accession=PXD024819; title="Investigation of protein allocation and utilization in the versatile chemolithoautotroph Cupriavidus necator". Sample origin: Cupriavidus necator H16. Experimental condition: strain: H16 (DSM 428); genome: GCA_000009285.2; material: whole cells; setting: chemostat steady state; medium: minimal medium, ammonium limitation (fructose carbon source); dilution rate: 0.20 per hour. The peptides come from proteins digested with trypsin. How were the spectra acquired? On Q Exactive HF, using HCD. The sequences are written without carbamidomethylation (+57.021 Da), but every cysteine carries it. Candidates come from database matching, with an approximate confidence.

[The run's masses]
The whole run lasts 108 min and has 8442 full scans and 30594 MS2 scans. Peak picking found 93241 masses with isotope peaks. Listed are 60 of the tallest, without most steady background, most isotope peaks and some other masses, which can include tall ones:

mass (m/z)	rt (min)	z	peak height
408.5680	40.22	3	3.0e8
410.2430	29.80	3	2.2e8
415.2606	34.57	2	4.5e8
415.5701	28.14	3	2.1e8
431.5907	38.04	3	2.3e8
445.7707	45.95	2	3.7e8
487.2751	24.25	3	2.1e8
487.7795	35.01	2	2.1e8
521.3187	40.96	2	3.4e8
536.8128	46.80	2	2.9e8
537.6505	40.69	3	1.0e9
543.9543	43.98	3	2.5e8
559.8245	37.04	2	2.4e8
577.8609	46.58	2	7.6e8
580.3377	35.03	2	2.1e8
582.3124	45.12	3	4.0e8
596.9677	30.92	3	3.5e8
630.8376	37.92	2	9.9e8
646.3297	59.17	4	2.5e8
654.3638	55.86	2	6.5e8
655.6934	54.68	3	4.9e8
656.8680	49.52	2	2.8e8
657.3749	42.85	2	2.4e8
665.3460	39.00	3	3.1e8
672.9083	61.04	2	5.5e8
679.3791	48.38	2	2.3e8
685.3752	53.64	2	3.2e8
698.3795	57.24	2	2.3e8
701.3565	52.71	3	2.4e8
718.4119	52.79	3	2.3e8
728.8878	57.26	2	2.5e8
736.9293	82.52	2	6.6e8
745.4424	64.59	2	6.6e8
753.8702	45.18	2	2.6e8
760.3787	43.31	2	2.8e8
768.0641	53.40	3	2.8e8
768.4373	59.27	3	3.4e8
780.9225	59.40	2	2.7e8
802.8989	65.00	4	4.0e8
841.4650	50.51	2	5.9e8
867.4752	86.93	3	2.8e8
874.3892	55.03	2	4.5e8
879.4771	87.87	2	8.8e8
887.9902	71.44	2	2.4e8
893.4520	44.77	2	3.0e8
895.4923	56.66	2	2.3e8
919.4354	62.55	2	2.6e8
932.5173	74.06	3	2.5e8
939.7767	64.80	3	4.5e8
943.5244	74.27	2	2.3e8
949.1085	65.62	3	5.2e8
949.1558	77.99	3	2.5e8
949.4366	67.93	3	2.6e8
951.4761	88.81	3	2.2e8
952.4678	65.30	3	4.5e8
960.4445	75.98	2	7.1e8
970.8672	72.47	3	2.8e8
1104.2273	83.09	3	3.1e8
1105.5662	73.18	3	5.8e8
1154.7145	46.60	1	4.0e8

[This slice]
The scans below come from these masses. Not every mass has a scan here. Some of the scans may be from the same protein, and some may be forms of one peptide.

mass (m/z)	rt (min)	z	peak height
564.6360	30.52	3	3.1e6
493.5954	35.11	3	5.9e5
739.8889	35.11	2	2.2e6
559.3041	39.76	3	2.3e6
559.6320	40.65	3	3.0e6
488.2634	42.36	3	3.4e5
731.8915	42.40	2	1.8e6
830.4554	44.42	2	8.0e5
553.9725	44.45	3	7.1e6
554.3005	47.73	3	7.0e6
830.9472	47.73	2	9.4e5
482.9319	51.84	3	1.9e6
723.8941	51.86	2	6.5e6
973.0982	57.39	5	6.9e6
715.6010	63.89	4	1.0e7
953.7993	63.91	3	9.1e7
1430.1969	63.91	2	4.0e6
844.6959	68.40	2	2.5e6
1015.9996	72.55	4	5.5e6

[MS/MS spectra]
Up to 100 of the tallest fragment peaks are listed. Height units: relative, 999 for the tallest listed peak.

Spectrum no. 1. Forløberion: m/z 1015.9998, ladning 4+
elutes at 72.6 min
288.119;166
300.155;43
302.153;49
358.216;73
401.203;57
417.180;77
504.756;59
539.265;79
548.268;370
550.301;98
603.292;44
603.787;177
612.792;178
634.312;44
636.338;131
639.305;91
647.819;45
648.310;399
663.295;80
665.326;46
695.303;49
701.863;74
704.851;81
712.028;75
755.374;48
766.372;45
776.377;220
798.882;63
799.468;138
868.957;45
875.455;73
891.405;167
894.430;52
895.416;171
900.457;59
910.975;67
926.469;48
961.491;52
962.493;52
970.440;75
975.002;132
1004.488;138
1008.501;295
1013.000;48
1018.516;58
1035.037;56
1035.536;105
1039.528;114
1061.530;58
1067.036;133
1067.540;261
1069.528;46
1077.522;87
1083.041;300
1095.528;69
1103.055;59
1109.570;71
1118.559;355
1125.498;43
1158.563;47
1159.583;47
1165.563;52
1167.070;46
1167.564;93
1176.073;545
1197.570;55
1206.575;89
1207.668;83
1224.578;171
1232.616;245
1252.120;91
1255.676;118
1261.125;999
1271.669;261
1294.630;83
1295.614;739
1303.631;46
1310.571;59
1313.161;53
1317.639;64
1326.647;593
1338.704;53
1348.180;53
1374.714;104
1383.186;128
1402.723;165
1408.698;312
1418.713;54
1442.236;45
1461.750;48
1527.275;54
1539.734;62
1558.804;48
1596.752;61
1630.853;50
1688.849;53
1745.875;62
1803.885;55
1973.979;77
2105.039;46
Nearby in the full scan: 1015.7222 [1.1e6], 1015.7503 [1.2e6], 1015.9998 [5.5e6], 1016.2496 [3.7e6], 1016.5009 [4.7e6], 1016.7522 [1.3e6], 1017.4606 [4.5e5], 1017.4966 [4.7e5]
Proposed peptide: AVEHIN(+0.98)TEISEAIMGLDASEQAFLDRTLIDLDGTENK at M+1
Confidence in the match: 0.90
Competing matches: none close
Source protein: Enolase (eno, Q0KCE2)
Fragment ions:
1261.13: y23++
1295.61: b12
1326.65: y24++
1176.07: y21++
648.31: b12++
548.27: y5
1118.56: y20++
1408.70: b13
1083.04: y19++
1008.50: b9
1067.54: a10
1232.62: y22++
776.38: y7
612.79: b11++
603.79: b11-H2O++
895.42: b8
1224.58: b11
891.41: y8
288.12: int(SEA)
1004.49: y9
975.00: y17++
1383.19: y25++
1039.53: y18++
1374.71: y12
550.30: b5
1167.56: y21-NH3++
639.31: b12-H2O++
1252.12: y23-H2O++
1206.58: b11-H2O
1077.52: b10-H2O
704.85: b13++
663.30: y6
539.27: b10-H2O++
417.18: int(MGLD)
875.46: y15++
1095.53: b10
910.98: y16++
1317.64: y24-H2O++
798.88: b15++
1539.73: b14
1596.75: b15
504.76: b9++
401.20: int(ISEA)
1418.71: y26++
302.15: int(IMG)
1167.07: y21-H2O++
665.33: b6
766.37: b7
300.16: b3

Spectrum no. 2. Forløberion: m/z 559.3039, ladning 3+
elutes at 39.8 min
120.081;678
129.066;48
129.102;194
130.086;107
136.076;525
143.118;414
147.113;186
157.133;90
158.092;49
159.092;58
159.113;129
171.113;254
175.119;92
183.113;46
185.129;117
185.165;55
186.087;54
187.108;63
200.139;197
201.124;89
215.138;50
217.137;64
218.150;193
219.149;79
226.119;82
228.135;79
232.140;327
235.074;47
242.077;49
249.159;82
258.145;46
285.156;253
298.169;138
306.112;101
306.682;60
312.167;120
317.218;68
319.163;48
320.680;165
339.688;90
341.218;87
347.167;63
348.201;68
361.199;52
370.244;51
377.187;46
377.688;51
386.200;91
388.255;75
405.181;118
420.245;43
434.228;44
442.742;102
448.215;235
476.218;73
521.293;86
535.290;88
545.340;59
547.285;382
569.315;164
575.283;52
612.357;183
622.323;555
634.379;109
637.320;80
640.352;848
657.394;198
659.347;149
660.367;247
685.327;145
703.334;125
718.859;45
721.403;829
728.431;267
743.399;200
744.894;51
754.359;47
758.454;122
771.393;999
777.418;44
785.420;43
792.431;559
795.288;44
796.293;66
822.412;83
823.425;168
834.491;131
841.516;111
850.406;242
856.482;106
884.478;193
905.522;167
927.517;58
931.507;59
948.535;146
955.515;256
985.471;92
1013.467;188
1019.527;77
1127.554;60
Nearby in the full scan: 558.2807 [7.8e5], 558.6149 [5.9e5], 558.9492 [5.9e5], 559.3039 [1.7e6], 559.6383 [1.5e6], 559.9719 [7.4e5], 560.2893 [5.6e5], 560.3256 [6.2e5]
Proposed peptide: GRLGANAMLAVSM(+15.99)AVAK
Confidence in the match: 0.99
Competing matches: none close
Source protein: Enolase (eno, Q0KCE2)
Fragment ions:
771.39: b8
640.35: b7
792.43: y8
622.32: y6
143.12: int(LG-CO)
728.43: y8-CH4SO
955.52: b10
171.11: int(LG)
743.40: a8
657.39: y7-CH4SO
200.14: y2-H2O
129.10: y1-H2O
884.48: b9
218.15: y2
147.11: y1
612.36: a7
320.68: b7++
569.32: b6
159.11: y3++
312.17: b7-NH3++
405.18: int(AVSM(+15.99))
185.13: int(LA)
841.52: y9-CH4SO
130.09: y1-NH3
856.48: a9
442.74: b9++
306.11: int(SM(+15.99)A)
386.20: b8++
157.13: int(LA-CO)
201.12: y2-NH3
535.29: y5
1019.53: y10-NH3
388.26: y4
317.22: y3
187.11: int(VS)
927.52: a10
186.09: int(AN)
361.20: y7++
370.24: y4-H2O
377.69: b8-NH3++
158.09: int(AN-CO)
129.07: int(GA)
754.36: b8-NH3
235.07: int(SM(+15.99))
258.15: int(AVS)
434.23: b9-NH3++
Probably co-isolated: RGDVTSSFYIVTDGR, charge 3, m/z 558.28; its peaks: y1 175.12, y2 232.14, y3 347.17, y4 448.22, y5 547.29, y6 660.37, b7 703.33, y7 823.43, b8 850.41, b9 1013.47

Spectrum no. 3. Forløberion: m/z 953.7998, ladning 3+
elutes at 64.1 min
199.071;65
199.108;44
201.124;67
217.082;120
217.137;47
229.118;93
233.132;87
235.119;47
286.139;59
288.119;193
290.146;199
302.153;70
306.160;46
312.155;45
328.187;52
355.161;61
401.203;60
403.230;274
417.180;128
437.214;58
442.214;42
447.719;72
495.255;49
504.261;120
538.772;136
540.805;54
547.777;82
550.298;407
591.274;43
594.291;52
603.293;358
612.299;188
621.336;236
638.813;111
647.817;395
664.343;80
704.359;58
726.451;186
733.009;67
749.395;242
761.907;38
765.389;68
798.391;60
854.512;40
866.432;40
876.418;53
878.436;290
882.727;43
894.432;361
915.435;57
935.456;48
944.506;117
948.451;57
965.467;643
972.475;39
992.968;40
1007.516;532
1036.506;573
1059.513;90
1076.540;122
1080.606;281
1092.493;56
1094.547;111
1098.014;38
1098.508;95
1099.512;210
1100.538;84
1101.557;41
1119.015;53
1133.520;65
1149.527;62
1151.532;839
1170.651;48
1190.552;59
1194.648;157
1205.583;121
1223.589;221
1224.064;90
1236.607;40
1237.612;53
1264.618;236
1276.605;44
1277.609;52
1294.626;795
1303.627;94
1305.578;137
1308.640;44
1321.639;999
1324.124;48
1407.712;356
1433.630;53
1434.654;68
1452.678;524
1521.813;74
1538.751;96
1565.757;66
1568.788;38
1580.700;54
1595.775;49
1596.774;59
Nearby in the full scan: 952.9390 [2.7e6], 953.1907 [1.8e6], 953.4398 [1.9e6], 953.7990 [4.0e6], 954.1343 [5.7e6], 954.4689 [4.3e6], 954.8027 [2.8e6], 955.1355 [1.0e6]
Proposed peptide: AVEHINTEISEAIMGLDASEQAFLDR
Confidence in the match: 0.99
Competing matches: none close
Source protein: Enolase (eno, Q0KCE2)
Fragment ions:
1321.64: y12
1151.53: y10
1294.63: b12
965.47: y8
1036.51: y9
1007.52: b9
1452.68: y13
550.30: b5
647.82: b12++
894.43: b8
603.29: b11-H2O++
1407.71: b13
878.44: y7
403.23: y3
749.40: y6
1264.62: y11
621.34: y5
1223.59: b11
290.15: y2
288.12: int(SEA)
612.30: b11++
538.77: b10-H2O++
417.18: int(MGLD)
1076.54: b10-H2O
1205.58: b11-H2O
217.08: int(SE)
504.26: b9++
638.81: b12-H2O++
1094.55: b10
1538.75: b14
1303.63: y12-H2O
229.12: int(VE)
547.78: b10++
664.34: b6
447.72: b8++
302.15: int(IMG)
765.39: b7
201.12: int(IS)
1565.76: y14
1133.52: y10-H2O
199.07: int(SE-H2O)
401.20: int(ISEA)
798.39: b15++
1596.77: b15 isotope
286.14: int(GLD)
704.36: b13++
437.21: b4
876.42: b8-H2O
1277.61: b12-NH3
1595.78: b15
495.26: b9-H2O++
1276.61: b12-H2O
866.43: a8

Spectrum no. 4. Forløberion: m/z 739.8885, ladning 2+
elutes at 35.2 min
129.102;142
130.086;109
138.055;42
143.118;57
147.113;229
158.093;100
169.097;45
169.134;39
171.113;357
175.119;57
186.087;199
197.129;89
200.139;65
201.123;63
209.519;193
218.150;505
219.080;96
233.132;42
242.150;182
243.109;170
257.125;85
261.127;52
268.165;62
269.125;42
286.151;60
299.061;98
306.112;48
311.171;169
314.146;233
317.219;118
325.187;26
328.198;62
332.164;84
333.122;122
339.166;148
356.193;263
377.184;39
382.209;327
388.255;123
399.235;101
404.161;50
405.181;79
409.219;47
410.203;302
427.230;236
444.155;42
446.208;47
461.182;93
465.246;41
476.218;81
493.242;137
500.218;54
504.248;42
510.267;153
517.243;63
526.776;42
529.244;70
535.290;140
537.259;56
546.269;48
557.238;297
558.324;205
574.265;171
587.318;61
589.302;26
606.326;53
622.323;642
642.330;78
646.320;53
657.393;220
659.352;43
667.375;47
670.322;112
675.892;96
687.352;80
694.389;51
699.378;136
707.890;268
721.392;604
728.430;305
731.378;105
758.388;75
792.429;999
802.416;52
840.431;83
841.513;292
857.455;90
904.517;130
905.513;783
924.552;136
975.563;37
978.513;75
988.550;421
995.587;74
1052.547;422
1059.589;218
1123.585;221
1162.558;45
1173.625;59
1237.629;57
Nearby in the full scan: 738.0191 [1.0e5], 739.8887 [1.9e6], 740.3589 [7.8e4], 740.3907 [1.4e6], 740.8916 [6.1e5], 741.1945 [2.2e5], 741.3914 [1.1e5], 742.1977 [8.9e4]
Against scan 2, the neutral mass is about 197.13 Da lighter. Recurring here: that scan's y1, y2, y3, y4, y5, y6 and y8. Shifted by that mass: that scan's b8 to 574.27 (b6 here), b9 to 687.35 (b7 here), b10 to 758.39 (b8 here).
Proposed peptide: LGANAM(+15.99)LAVSM(+15.99)AVAK
Confidence in the match: 0.99
Competing matches: none close
Source protein: Enolase (eno, Q0KCE2)
Fragment ions:
792.43: y8
905.51: y9
622.32: y6
721.39: y7
218.15: y2
1052.55: y10
988.55: y10-CH4SO
171.11: b2
728.43: y8-CH4SO
410.20: b5-NH3
557.24: b6-NH3
841.51: y9-CH4SO
707.89: parent-CH4SO++
356.19: b4
427.23: b5
314.15: int(GANA)
147.11: y1
1123.59: y11
657.39: y7-CH4SO
1059.59: y11-CH4SO
558.32: y6-CH4SO
186.09: int(AN)
242.15: b3
574.27: b6
243.11: int(GAN)
510.27: b6-CH4SO
339.17: b4-NH3
129.10: y1-H2O
535.29: y5
388.26: y4
333.12: int(NAM(+15.99))
317.22: y3
670.32: b7-NH3
130.09: y1-NH3
731.38: parent-NH3++
399.24: a5
158.09: int(AN-CO)
219.08: int(AM(+15.99))
857.46: b9
257.13: int(ANA)
332.16: int(AM(+15.99)L)
840.43: b9-NH3
687.35: b7
405.18: int(AVSM(+15.99))
758.39: b8
200.14: y2-H2O
201.12: y2-NH3
328.20: a4
1173.63: y12-CH4SO
1237.63: y12
143.12: a2
646.32: y13-NH3++
261.13: int(M(+15.99)L)
694.39: b8-CH4SO
404.16: int(ANAM(+15.99))
546.27: a6
306.11: int(SM(+15.99)A)
446.21: int(NAM(+15.99)L)
409.22: b5-H2O
1162.56: b12
659.35: a7
233.13: int(M(+15.99)L-CO)
526.78: y10++

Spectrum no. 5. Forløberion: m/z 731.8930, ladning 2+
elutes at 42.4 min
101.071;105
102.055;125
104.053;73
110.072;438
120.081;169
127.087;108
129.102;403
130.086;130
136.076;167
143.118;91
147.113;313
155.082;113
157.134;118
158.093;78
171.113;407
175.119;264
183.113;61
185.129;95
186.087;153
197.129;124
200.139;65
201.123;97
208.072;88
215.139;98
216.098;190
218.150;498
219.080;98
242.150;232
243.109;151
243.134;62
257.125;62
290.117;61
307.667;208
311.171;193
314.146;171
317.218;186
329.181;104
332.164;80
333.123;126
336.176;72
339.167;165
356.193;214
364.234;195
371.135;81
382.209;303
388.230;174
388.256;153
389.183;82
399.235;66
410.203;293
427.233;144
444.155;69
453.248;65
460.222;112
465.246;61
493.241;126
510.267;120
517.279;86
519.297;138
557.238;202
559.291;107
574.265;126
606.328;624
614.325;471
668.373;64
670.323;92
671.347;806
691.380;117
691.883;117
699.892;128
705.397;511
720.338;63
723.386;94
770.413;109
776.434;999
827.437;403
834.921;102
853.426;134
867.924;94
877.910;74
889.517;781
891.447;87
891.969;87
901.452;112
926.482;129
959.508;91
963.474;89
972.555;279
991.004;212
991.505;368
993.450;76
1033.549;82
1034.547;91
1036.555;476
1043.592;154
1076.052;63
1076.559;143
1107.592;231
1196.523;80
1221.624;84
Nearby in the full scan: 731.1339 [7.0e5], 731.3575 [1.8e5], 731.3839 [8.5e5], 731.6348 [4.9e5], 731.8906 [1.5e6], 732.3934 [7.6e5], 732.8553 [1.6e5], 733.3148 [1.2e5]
Against scan 4, this peptide measures about 15.99 Da lighter. Shared peaks include scan 4's b3, b4, b5, b6, y1, y2, y3 and y4. Shifted by that mass: scan 4's y5 to 519.30, y6 to 606.33, y7 to 705.40, y8 to 776.43, y9 to 889.52.
Proposed peptide: LGANAM(+15.99)LAVSMAVAK
Confidence in the match: 0.99
Competing matches: none close
Source protein: Enolase (eno, Q0KCE2)
Fragment ions:
776.43: y8
889.52: y9
606.33: y6
705.40: y7
218.15: y2
1036.56: y10
171.11: b2
129.10: y1-H2O
147.11: y1
410.20: b5-NH3
972.56: y10-CH4SO
242.15: b3
1107.59: y11
356.19: b4
557.24: b6-NH3
317.22: y3
314.15: int(GANA)
339.17: b4-NH3
1043.59: y11-CH4SO
186.09: int(AN)
388.26: y4
243.11: int(GAN)
427.23: b5
519.30: y5
130.09: y1-NH3
926.48: b10-H2O
699.89: parent-CH4SO++
333.12: int(NAM(+15.99))
574.27: b6
510.27: y10-NH3++
157.13: int(LA-CO)
219.08: int(AM(+15.99))
201.12: y2-NH3
185.13: int(LA)
723.39: parent-NH3++
670.32: b7-NH3
143.12: a2
1221.62: y12
389.18: int(AVSM)
332.16: int(AM(+15.99)L)
158.09: int(AN-CO)
104.05: Imm-M
399.24: a5
200.14: y2-H2O
257.13: int(ANA)
290.12: int(SMA)

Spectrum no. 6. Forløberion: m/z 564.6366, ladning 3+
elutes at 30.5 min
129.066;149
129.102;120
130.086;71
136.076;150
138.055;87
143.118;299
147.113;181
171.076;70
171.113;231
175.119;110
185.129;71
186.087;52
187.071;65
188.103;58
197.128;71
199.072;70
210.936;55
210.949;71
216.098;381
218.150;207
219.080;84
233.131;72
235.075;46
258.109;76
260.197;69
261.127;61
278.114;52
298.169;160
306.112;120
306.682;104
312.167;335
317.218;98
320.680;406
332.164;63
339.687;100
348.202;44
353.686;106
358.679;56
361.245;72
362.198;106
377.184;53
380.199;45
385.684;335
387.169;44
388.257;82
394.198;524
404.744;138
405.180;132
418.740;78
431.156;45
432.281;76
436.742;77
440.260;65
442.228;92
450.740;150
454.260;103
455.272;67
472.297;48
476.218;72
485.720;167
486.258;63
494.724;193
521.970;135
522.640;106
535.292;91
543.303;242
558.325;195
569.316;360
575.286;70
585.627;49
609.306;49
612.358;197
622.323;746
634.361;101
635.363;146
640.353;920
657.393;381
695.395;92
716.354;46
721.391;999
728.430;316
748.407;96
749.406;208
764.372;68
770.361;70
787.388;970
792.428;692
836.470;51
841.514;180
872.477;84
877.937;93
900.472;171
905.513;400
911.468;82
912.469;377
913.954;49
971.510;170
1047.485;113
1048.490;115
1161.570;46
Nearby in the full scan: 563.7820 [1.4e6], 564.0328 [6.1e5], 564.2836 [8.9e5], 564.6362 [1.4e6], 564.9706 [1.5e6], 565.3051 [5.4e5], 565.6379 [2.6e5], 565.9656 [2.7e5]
Compared with scan 2, the neutral mass is about 16.00 Da heavier. The peaks in common include that scan's b7++, y1, y2, y3, y4, y5, y6 and y8. Moved by the same mass, divided by the ion's charge: scan 2's b8 to 787.39, b8++ to 394.20, b9 to 900.47, b9++ to 450.74, b10 to 971.51.
Proposed peptide: GRLGANAM(+15.99)LAVSM(+15.99)AVAK
Confidence in the match: 0.99
Competing matches: none close
Source protein: Enolase (eno, Q0KCE2)
Fragment ions:
721.39: y7
787.39: b8
640.35: b7
622.32: y6
792.43: y8
394.20: b8++
320.68: b7++
905.51: y9
657.39: y7-CH4SO
569.32: b6
312.17: b7-NH3++
385.68: b8-NH3++
728.43: y8-CH4SO
143.12: int(LG-CO)
543.30: parent-CH4SO+++
171.11: int(LG)
218.15: y2
612.36: a7
558.33: y6-CH4SO
147.11: y1
841.51: y9-CH4SO
900.47: b9
971.51: b10
450.74: b9++
129.07: int(GA)
405.18: int(AVSM(+15.99))
129.10: y1-H2O
306.11: int(SM(+15.99)A)
317.22: y3
442.23: b9-NH3++
535.29: y5
872.48: a9
219.08: int(AM(+15.99))
388.26: y4
233.13: int(M(+15.99)L-CO)
185.13: int(LA)
130.09: y1-NH3
770.36: b8-NH3
455.27: b5
486.26: b10++
332.16: int(AM(+15.99)L)
261.13: int(M(+15.99)L)
186.09: int(AN)
836.47: b9-CH4SO
235.08: int(SM(+15.99))

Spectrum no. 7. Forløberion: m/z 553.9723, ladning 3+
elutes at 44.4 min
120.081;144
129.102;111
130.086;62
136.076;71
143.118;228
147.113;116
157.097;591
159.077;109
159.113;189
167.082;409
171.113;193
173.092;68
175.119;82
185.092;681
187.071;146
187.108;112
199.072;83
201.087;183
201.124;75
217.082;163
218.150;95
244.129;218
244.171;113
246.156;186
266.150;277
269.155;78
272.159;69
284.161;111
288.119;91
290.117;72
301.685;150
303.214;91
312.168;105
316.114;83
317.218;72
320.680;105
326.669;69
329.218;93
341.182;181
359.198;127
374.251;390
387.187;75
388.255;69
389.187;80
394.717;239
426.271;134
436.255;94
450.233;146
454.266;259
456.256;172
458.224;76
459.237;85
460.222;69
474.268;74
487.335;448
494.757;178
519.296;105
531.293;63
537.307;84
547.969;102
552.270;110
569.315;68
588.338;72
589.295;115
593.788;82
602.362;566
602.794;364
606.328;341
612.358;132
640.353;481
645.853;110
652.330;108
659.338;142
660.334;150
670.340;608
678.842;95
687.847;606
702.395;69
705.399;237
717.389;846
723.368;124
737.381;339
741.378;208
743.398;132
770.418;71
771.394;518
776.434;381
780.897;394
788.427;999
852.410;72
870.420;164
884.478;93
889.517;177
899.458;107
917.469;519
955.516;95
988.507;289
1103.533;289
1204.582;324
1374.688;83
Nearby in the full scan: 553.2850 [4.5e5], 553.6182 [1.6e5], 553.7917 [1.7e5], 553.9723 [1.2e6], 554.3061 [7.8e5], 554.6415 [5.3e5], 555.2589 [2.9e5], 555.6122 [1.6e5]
Against scan 2, the neutral mass is about 15.99 Da lighter. The peaks in common include that scan's b8, b9, b10, y1, y2, y3, y3++ and y4. Shifted by that mass: that scan's y5 to 519.30, y6 to 606.33, y8 to 776.43.
Proposed peptide: GRLGANAMLAVSMAVAK
Confidence in the match: 0.99
Competing matches: none close
Source protein: Enolase (eno, Q0KCE2)
Fragment ions:
771.39: b8
640.35: b7
776.43: y8
606.33: y6
705.40: y7
159.11: y3++
889.52: y9
612.36: a7
743.40: a8
147.11: y1
129.10: y1-H2O
312.17: b7-NH3++
320.68: b7++
519.30: y5
547.97: parent-H2O+++
955.52: b10
218.15: y2
436.26: y9-H2O++
884.48: b9
201.12: y2-NH3
317.22: y3
388.26: y4
569.32: b6
130.09: y1-NH3

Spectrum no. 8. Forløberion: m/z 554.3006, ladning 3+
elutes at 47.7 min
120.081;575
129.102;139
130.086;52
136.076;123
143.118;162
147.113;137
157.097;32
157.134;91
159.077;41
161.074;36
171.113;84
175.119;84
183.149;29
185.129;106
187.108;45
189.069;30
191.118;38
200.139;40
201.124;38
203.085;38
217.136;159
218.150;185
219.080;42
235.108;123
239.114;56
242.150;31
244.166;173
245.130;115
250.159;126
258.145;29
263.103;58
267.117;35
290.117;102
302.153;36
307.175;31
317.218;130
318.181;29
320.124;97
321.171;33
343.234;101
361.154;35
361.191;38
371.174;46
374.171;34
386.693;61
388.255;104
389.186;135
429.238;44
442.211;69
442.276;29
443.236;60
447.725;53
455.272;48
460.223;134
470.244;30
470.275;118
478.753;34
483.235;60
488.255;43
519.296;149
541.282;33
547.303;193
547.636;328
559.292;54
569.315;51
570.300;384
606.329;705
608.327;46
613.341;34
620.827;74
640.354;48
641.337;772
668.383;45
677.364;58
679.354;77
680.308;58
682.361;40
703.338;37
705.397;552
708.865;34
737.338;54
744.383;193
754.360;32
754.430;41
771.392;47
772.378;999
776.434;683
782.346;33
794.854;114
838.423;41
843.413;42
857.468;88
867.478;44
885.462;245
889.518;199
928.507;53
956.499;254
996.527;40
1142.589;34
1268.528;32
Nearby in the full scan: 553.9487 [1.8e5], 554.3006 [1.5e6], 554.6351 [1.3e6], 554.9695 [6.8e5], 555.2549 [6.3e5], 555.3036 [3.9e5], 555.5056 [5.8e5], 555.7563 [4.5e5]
Compared with scan 7, this peptide measures about 0.98 Da heavier. The peaks in common include scan 7's y2, y3, y4, y5, y6, y7, y8 and y9. Moved by the same mass, divided by the ion's charge: that scan's b6 to 570.30, b7 to 641.34, b7++ to 321.17, b8 to 772.38, b9 to 885.46.
Proposed peptide: GRLGAN(+0.98)AMLAVSMAVAK
Confidence in the match: 0.98
Competing matches: none close
Source protein: Enolase (eno, Q0KCE2)
Fragment ions:
772.38: b8
641.34: b7
606.33: y6
776.43: y8
705.40: y7
570.30: b6
956.50: b10
885.46: b9
889.52: y9
744.38: a8
218.15: y2
143.12: int(LG-CO)
217.14: int(ML-CO)
519.30: y5
129.10: y1-H2O
147.11: y1
389.19: int(AVSM)
317.22: y3
245.13: int(ML)
185.13: int(LA)
388.26: y4
290.12: int(SMA)
157.13: int(LA-CO)
857.47: a9
171.11: int(LG)
386.69: b8++
443.24: b9++
928.51: a10
130.09: y1-NH3
455.27: b5
187.11: int(VS)
219.08: int(SM)
200.14: y2-H2O
203.09: int(AM)
201.12: y2-NH3
302.15: int(MAV)
1142.59: b12
478.75: b10++
613.34: a7
321.17: b7++
754.36: b8-H2O
242.15: int(LGA)
470.24: b10-NH3++
258.15: int(AVS)

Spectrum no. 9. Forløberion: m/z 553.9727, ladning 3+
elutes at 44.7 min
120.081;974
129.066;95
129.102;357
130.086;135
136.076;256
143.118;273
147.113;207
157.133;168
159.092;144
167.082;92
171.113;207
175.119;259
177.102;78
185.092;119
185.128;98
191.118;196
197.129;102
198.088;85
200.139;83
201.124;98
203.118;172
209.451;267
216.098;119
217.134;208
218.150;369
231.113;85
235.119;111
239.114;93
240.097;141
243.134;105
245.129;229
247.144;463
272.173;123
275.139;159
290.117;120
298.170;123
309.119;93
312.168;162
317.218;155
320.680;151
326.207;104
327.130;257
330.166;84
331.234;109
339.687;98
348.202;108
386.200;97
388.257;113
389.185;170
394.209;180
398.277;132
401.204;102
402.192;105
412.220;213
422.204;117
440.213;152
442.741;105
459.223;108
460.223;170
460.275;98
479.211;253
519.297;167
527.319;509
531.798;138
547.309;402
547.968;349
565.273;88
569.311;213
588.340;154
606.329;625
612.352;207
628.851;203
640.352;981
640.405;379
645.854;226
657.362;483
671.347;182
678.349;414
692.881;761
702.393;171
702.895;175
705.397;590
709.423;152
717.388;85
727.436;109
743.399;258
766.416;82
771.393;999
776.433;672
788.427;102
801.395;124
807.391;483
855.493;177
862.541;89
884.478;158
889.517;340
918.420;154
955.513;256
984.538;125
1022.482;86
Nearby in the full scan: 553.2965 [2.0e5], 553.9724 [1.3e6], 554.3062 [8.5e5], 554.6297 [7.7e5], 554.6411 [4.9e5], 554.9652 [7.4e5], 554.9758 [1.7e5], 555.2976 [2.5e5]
Same precursor as scan 7 and at about the same time. Recurring here: scan 7's y2, y3, y4, y5, y6, y7, y8 and y9.
Proposed peptide: GRLGANAMLAVSMAVAK
Confidence in the match: 0.99
Competing matches: none close
Source protein: Enolase (eno, Q0KCE2)
Fragment ions:
771.39: b8
640.35: b7
776.43: y8
606.33: y6
705.40: y7
218.15: y2
129.10: y1-H2O
547.97: parent-H2O+++
889.52: y9
743.40: a8
955.51: b10
569.31: b6
147.11: y1
389.19: int(AVSM)
519.30: y5
312.17: b7-NH3++
884.48: b9
317.22: y3
320.68: b7++
130.09: y1-NH3
290.12: int(SMA)
388.26: y4
442.74: b9++
201.12: y2-NH3
386.20: b8++
200.14: y2-H2O

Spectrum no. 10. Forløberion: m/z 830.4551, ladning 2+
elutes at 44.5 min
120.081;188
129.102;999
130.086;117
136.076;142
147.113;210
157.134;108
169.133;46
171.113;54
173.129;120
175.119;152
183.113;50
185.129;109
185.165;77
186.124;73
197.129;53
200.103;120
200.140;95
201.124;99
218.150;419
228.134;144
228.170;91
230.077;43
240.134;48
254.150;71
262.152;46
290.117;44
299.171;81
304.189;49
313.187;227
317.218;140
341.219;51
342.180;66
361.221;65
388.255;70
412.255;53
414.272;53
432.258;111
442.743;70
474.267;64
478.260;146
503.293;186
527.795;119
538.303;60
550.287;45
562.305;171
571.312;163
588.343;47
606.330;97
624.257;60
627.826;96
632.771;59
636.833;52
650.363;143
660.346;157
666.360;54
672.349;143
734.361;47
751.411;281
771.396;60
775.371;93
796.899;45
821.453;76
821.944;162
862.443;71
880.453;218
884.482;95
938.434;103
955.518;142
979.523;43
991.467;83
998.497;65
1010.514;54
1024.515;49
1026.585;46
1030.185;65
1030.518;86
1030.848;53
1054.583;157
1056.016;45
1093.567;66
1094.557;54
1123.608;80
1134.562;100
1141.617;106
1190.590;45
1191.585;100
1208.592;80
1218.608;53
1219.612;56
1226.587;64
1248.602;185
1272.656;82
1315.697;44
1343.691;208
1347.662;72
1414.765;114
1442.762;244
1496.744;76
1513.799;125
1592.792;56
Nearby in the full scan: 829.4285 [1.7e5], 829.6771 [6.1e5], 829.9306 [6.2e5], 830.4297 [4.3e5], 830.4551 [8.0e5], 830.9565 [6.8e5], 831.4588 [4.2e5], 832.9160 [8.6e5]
The same neutral mass as scan 7, in a different charge state and at about the same time. Recurring here: that scan's b8, b9, b10, y1, y2, y3, y4 and y6.
Proposed peptide: GRLGANAMLAVSMAVAK
Confidence in the match: 0.99
Competing matches: none close
Source protein: Enolase (eno, Q0KCE2)
Fragment ions:
129.10: y1-H2O
218.15: y2
1442.76: b15
147.11: y1
1343.69: b14
562.31: b12-H2O++
571.31: b12++
821.94: parent-NH3++
1054.58: b11
478.26: b10++
672.35: b14++
955.52: b10
317.22: y3
1513.80: b16
527.80: b11++
130.09: y1-NH3
1414.77: a15
1141.62: b12
201.12: y2-NH3
606.33: y6
627.83: b13-H2O++
884.48: b9
200.14: y2-H2O
1272.66: b13
1123.61: b12-H2O
821.45: parent-H2O++
442.74: b9++
388.26: y4
771.40: b8
636.83: b13++
1026.59: a11
1315.70: y14-H2O
290.12: int(SMA)

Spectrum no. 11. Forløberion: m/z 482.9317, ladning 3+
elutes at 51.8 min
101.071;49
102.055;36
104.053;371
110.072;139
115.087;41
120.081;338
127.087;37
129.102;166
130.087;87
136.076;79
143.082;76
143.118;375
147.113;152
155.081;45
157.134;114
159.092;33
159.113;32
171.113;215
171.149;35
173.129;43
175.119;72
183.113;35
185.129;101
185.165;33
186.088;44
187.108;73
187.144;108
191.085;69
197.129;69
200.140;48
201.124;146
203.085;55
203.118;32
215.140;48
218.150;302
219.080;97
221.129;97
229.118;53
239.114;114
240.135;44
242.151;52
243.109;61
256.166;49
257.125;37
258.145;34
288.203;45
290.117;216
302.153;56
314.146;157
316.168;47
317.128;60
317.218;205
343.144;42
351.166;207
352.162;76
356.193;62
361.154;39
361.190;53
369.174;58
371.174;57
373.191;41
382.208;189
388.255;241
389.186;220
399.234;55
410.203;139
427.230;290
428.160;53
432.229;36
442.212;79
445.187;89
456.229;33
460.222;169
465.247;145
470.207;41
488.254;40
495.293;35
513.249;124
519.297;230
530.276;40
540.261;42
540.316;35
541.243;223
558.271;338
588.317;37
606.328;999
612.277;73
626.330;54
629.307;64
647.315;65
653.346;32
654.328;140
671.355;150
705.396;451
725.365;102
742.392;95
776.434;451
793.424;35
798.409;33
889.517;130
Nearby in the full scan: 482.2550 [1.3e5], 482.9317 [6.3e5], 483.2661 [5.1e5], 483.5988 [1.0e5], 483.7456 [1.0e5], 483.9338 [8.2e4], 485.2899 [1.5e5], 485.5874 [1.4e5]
Relative to scan 5, this peptide measures about 16.00 Da lighter. Recurring here: that scan's y2, y3, y4, y5, y6, y7, y8 and y9. Moved by the same mass: that scan's b6 to 558.27.
Proposed peptide: LGANAMLAVSMAVAK
Confidence in the match: 0.99
Competing matches: none close
Source protein: Enolase (eno, Q0KCE2)
Fragment ions:
606.33: y6
705.40: y7
776.43: y8
143.12: a2
104.05: Imm-M
558.27: b6
218.15: y2
427.23: b5
388.26: y4
519.30: y5
541.24: b6-NH3
389.19: int(AVSM)
290.12: int(SMA)
171.11: b2
317.22: y3
129.10: y1-H2O
314.15: int(GANA)
147.11: y1
671.36: b7
201.12: y2-NH3
654.33: b7-NH3
410.20: b5-NH3
889.52: y9
157.13: int(LA-CO)
725.37: b8-NH3
185.13: int(LA)
219.08: int(SM)
742.39: b8
130.09: y1-NH3
187.11: int(VS)
191.09: int(SM-CO)
356.19: b4
243.11: int(GAN)
317.13: int(NAM)
302.15: int(MAV)
399.23: a5
203.09: int(AM)
242.15: b3
200.14: y2-H2O
316.17: int(AML)
240.14: int(AVS-H2O)
186.09: int(AN)
540.26: b6-H2O
373.19: int(MAVA)
530.28: a6
257.13: int(ANA)
588.32: y6-H2O
258.15: int(AVS)
159.11: y3++
653.35: b7-H2O

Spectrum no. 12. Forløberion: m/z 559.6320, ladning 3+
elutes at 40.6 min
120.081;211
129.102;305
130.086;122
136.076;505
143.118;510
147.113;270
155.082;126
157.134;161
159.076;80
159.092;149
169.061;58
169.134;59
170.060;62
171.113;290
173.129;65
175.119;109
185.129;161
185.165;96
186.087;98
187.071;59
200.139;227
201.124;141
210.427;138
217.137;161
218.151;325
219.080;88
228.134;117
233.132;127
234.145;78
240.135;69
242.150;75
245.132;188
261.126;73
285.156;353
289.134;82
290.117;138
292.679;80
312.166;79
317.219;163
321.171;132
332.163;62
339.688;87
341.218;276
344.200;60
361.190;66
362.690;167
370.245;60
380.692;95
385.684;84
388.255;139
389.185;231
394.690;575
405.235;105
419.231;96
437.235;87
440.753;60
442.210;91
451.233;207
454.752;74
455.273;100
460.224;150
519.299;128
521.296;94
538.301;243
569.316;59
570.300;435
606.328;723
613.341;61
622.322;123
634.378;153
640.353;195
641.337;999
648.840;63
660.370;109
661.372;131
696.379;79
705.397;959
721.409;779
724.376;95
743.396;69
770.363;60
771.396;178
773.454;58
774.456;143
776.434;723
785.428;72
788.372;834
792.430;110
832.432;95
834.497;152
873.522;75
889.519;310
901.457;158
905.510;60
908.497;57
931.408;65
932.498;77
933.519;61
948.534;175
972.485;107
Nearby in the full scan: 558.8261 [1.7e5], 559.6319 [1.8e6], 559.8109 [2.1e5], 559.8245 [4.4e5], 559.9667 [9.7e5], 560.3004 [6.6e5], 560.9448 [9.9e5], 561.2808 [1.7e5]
Relative to scan 2, this peptide measures about 0.98 Da heavier. The peaks in common include scan 2's y1, y2, y3 and y4. Shifted by that mass, divided by the ion's charge: that scan's b6 to 570.30, b7 to 641.34, b7++ to 321.17.
Proposed peptide: GRLGAN(+0.98)AM(+15.99)LAVSMAVAK
Confidence in the match: 0.98
Competing matches: none close
Source protein: Enolase (eno, Q0KCE2)
Fragment ions:
641.34: b7
705.40: y7
788.37: b8
606.33: y6
776.43: y8
394.69: b8++
143.12: int(LG-CO)
570.30: b6
218.15: y2
889.52: y9
129.10: y1-H2O
171.11: int(LG)
147.11: y1
538.30: parent-CH4SO+++
389.19: int(AVSM)
200.14: y2-H2O
451.23: b9++
317.22: y3
157.13: int(LA-CO)
185.13: int(LA)
901.46: b9
201.12: y2-NH3
388.26: y4
290.12: int(SMA)
321.17: b7++
519.30: y5
233.13: int(M(+15.99)L-CO)
130.09: y1-NH3
972.49: b10
455.27: b5
724.38: b8-CH4SO
219.08: int(AM(+15.99))
385.68: b8-H2O++
159.08: int(AN(+0.98)-CO)
312.17: b7-H2O++
242.15: int(LGA)
261.13: int(M(+15.99)L)
332.16: int(AM(+15.99)L)
613.34: a7
370.25: y4-H2O
770.36: b8-H2O
344.20: y7-H2O++
187.07: int(AN(+0.98))
908.50: b10-CH4SO

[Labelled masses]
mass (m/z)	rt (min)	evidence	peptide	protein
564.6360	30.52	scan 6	GRLGANAM(+15.99)LAVSM(+15.99)AVAK	eno
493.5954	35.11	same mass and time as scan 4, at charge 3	LGANAM(+15.99)LAVSM(+15.99)AVAK	eno
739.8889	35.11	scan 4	LGANAM(+15.99)LAVSM(+15.99)AVAK	eno
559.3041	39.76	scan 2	GRLGANAMLAVSM(+15.99)AVAK	eno
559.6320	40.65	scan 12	GRLGAN(+0.98)AM(+15.99)LAVSMAVAK	eno
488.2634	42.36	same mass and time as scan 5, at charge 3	LGANAM(+15.99)LAVSMAVAK	eno
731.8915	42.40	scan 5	LGANAM(+15.99)LAVSMAVAK	eno
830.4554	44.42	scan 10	GRLGANAMLAVSMAVAK	eno
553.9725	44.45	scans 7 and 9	GRLGANAMLAVSMAVAK	eno
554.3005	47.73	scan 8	GRLGAN(+0.98)AMLAVSMAVAK	eno
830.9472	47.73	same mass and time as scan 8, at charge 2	GRLGAN(+0.98)AMLAVSMAVAK	eno
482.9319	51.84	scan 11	LGANAMLAVSMAVAK	eno
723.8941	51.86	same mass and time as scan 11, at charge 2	LGANAMLAVSMAVAK	eno
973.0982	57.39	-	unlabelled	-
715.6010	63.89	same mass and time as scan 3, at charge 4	AVEHINTEISEAIMGLDASEQAFLDR	eno
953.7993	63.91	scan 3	AVEHINTEISEAIMGLDASEQAFLDR	eno
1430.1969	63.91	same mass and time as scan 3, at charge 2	AVEHINTEISEAIMGLDASEQAFLDR	eno
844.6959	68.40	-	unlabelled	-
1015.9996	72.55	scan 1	AVEHIN(+0.98)TEISEAIMGLDASEQAFLDRTLIDLDGTENK at M+1	eno

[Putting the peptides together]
- Scans 1, 2, 3, 4, 5, 6, 7, 8, 9, 10, 11 and 12: 4 peptides of Enolase (eno, Q0KCE2). These scans cover residues 67-120 of its 429 residues.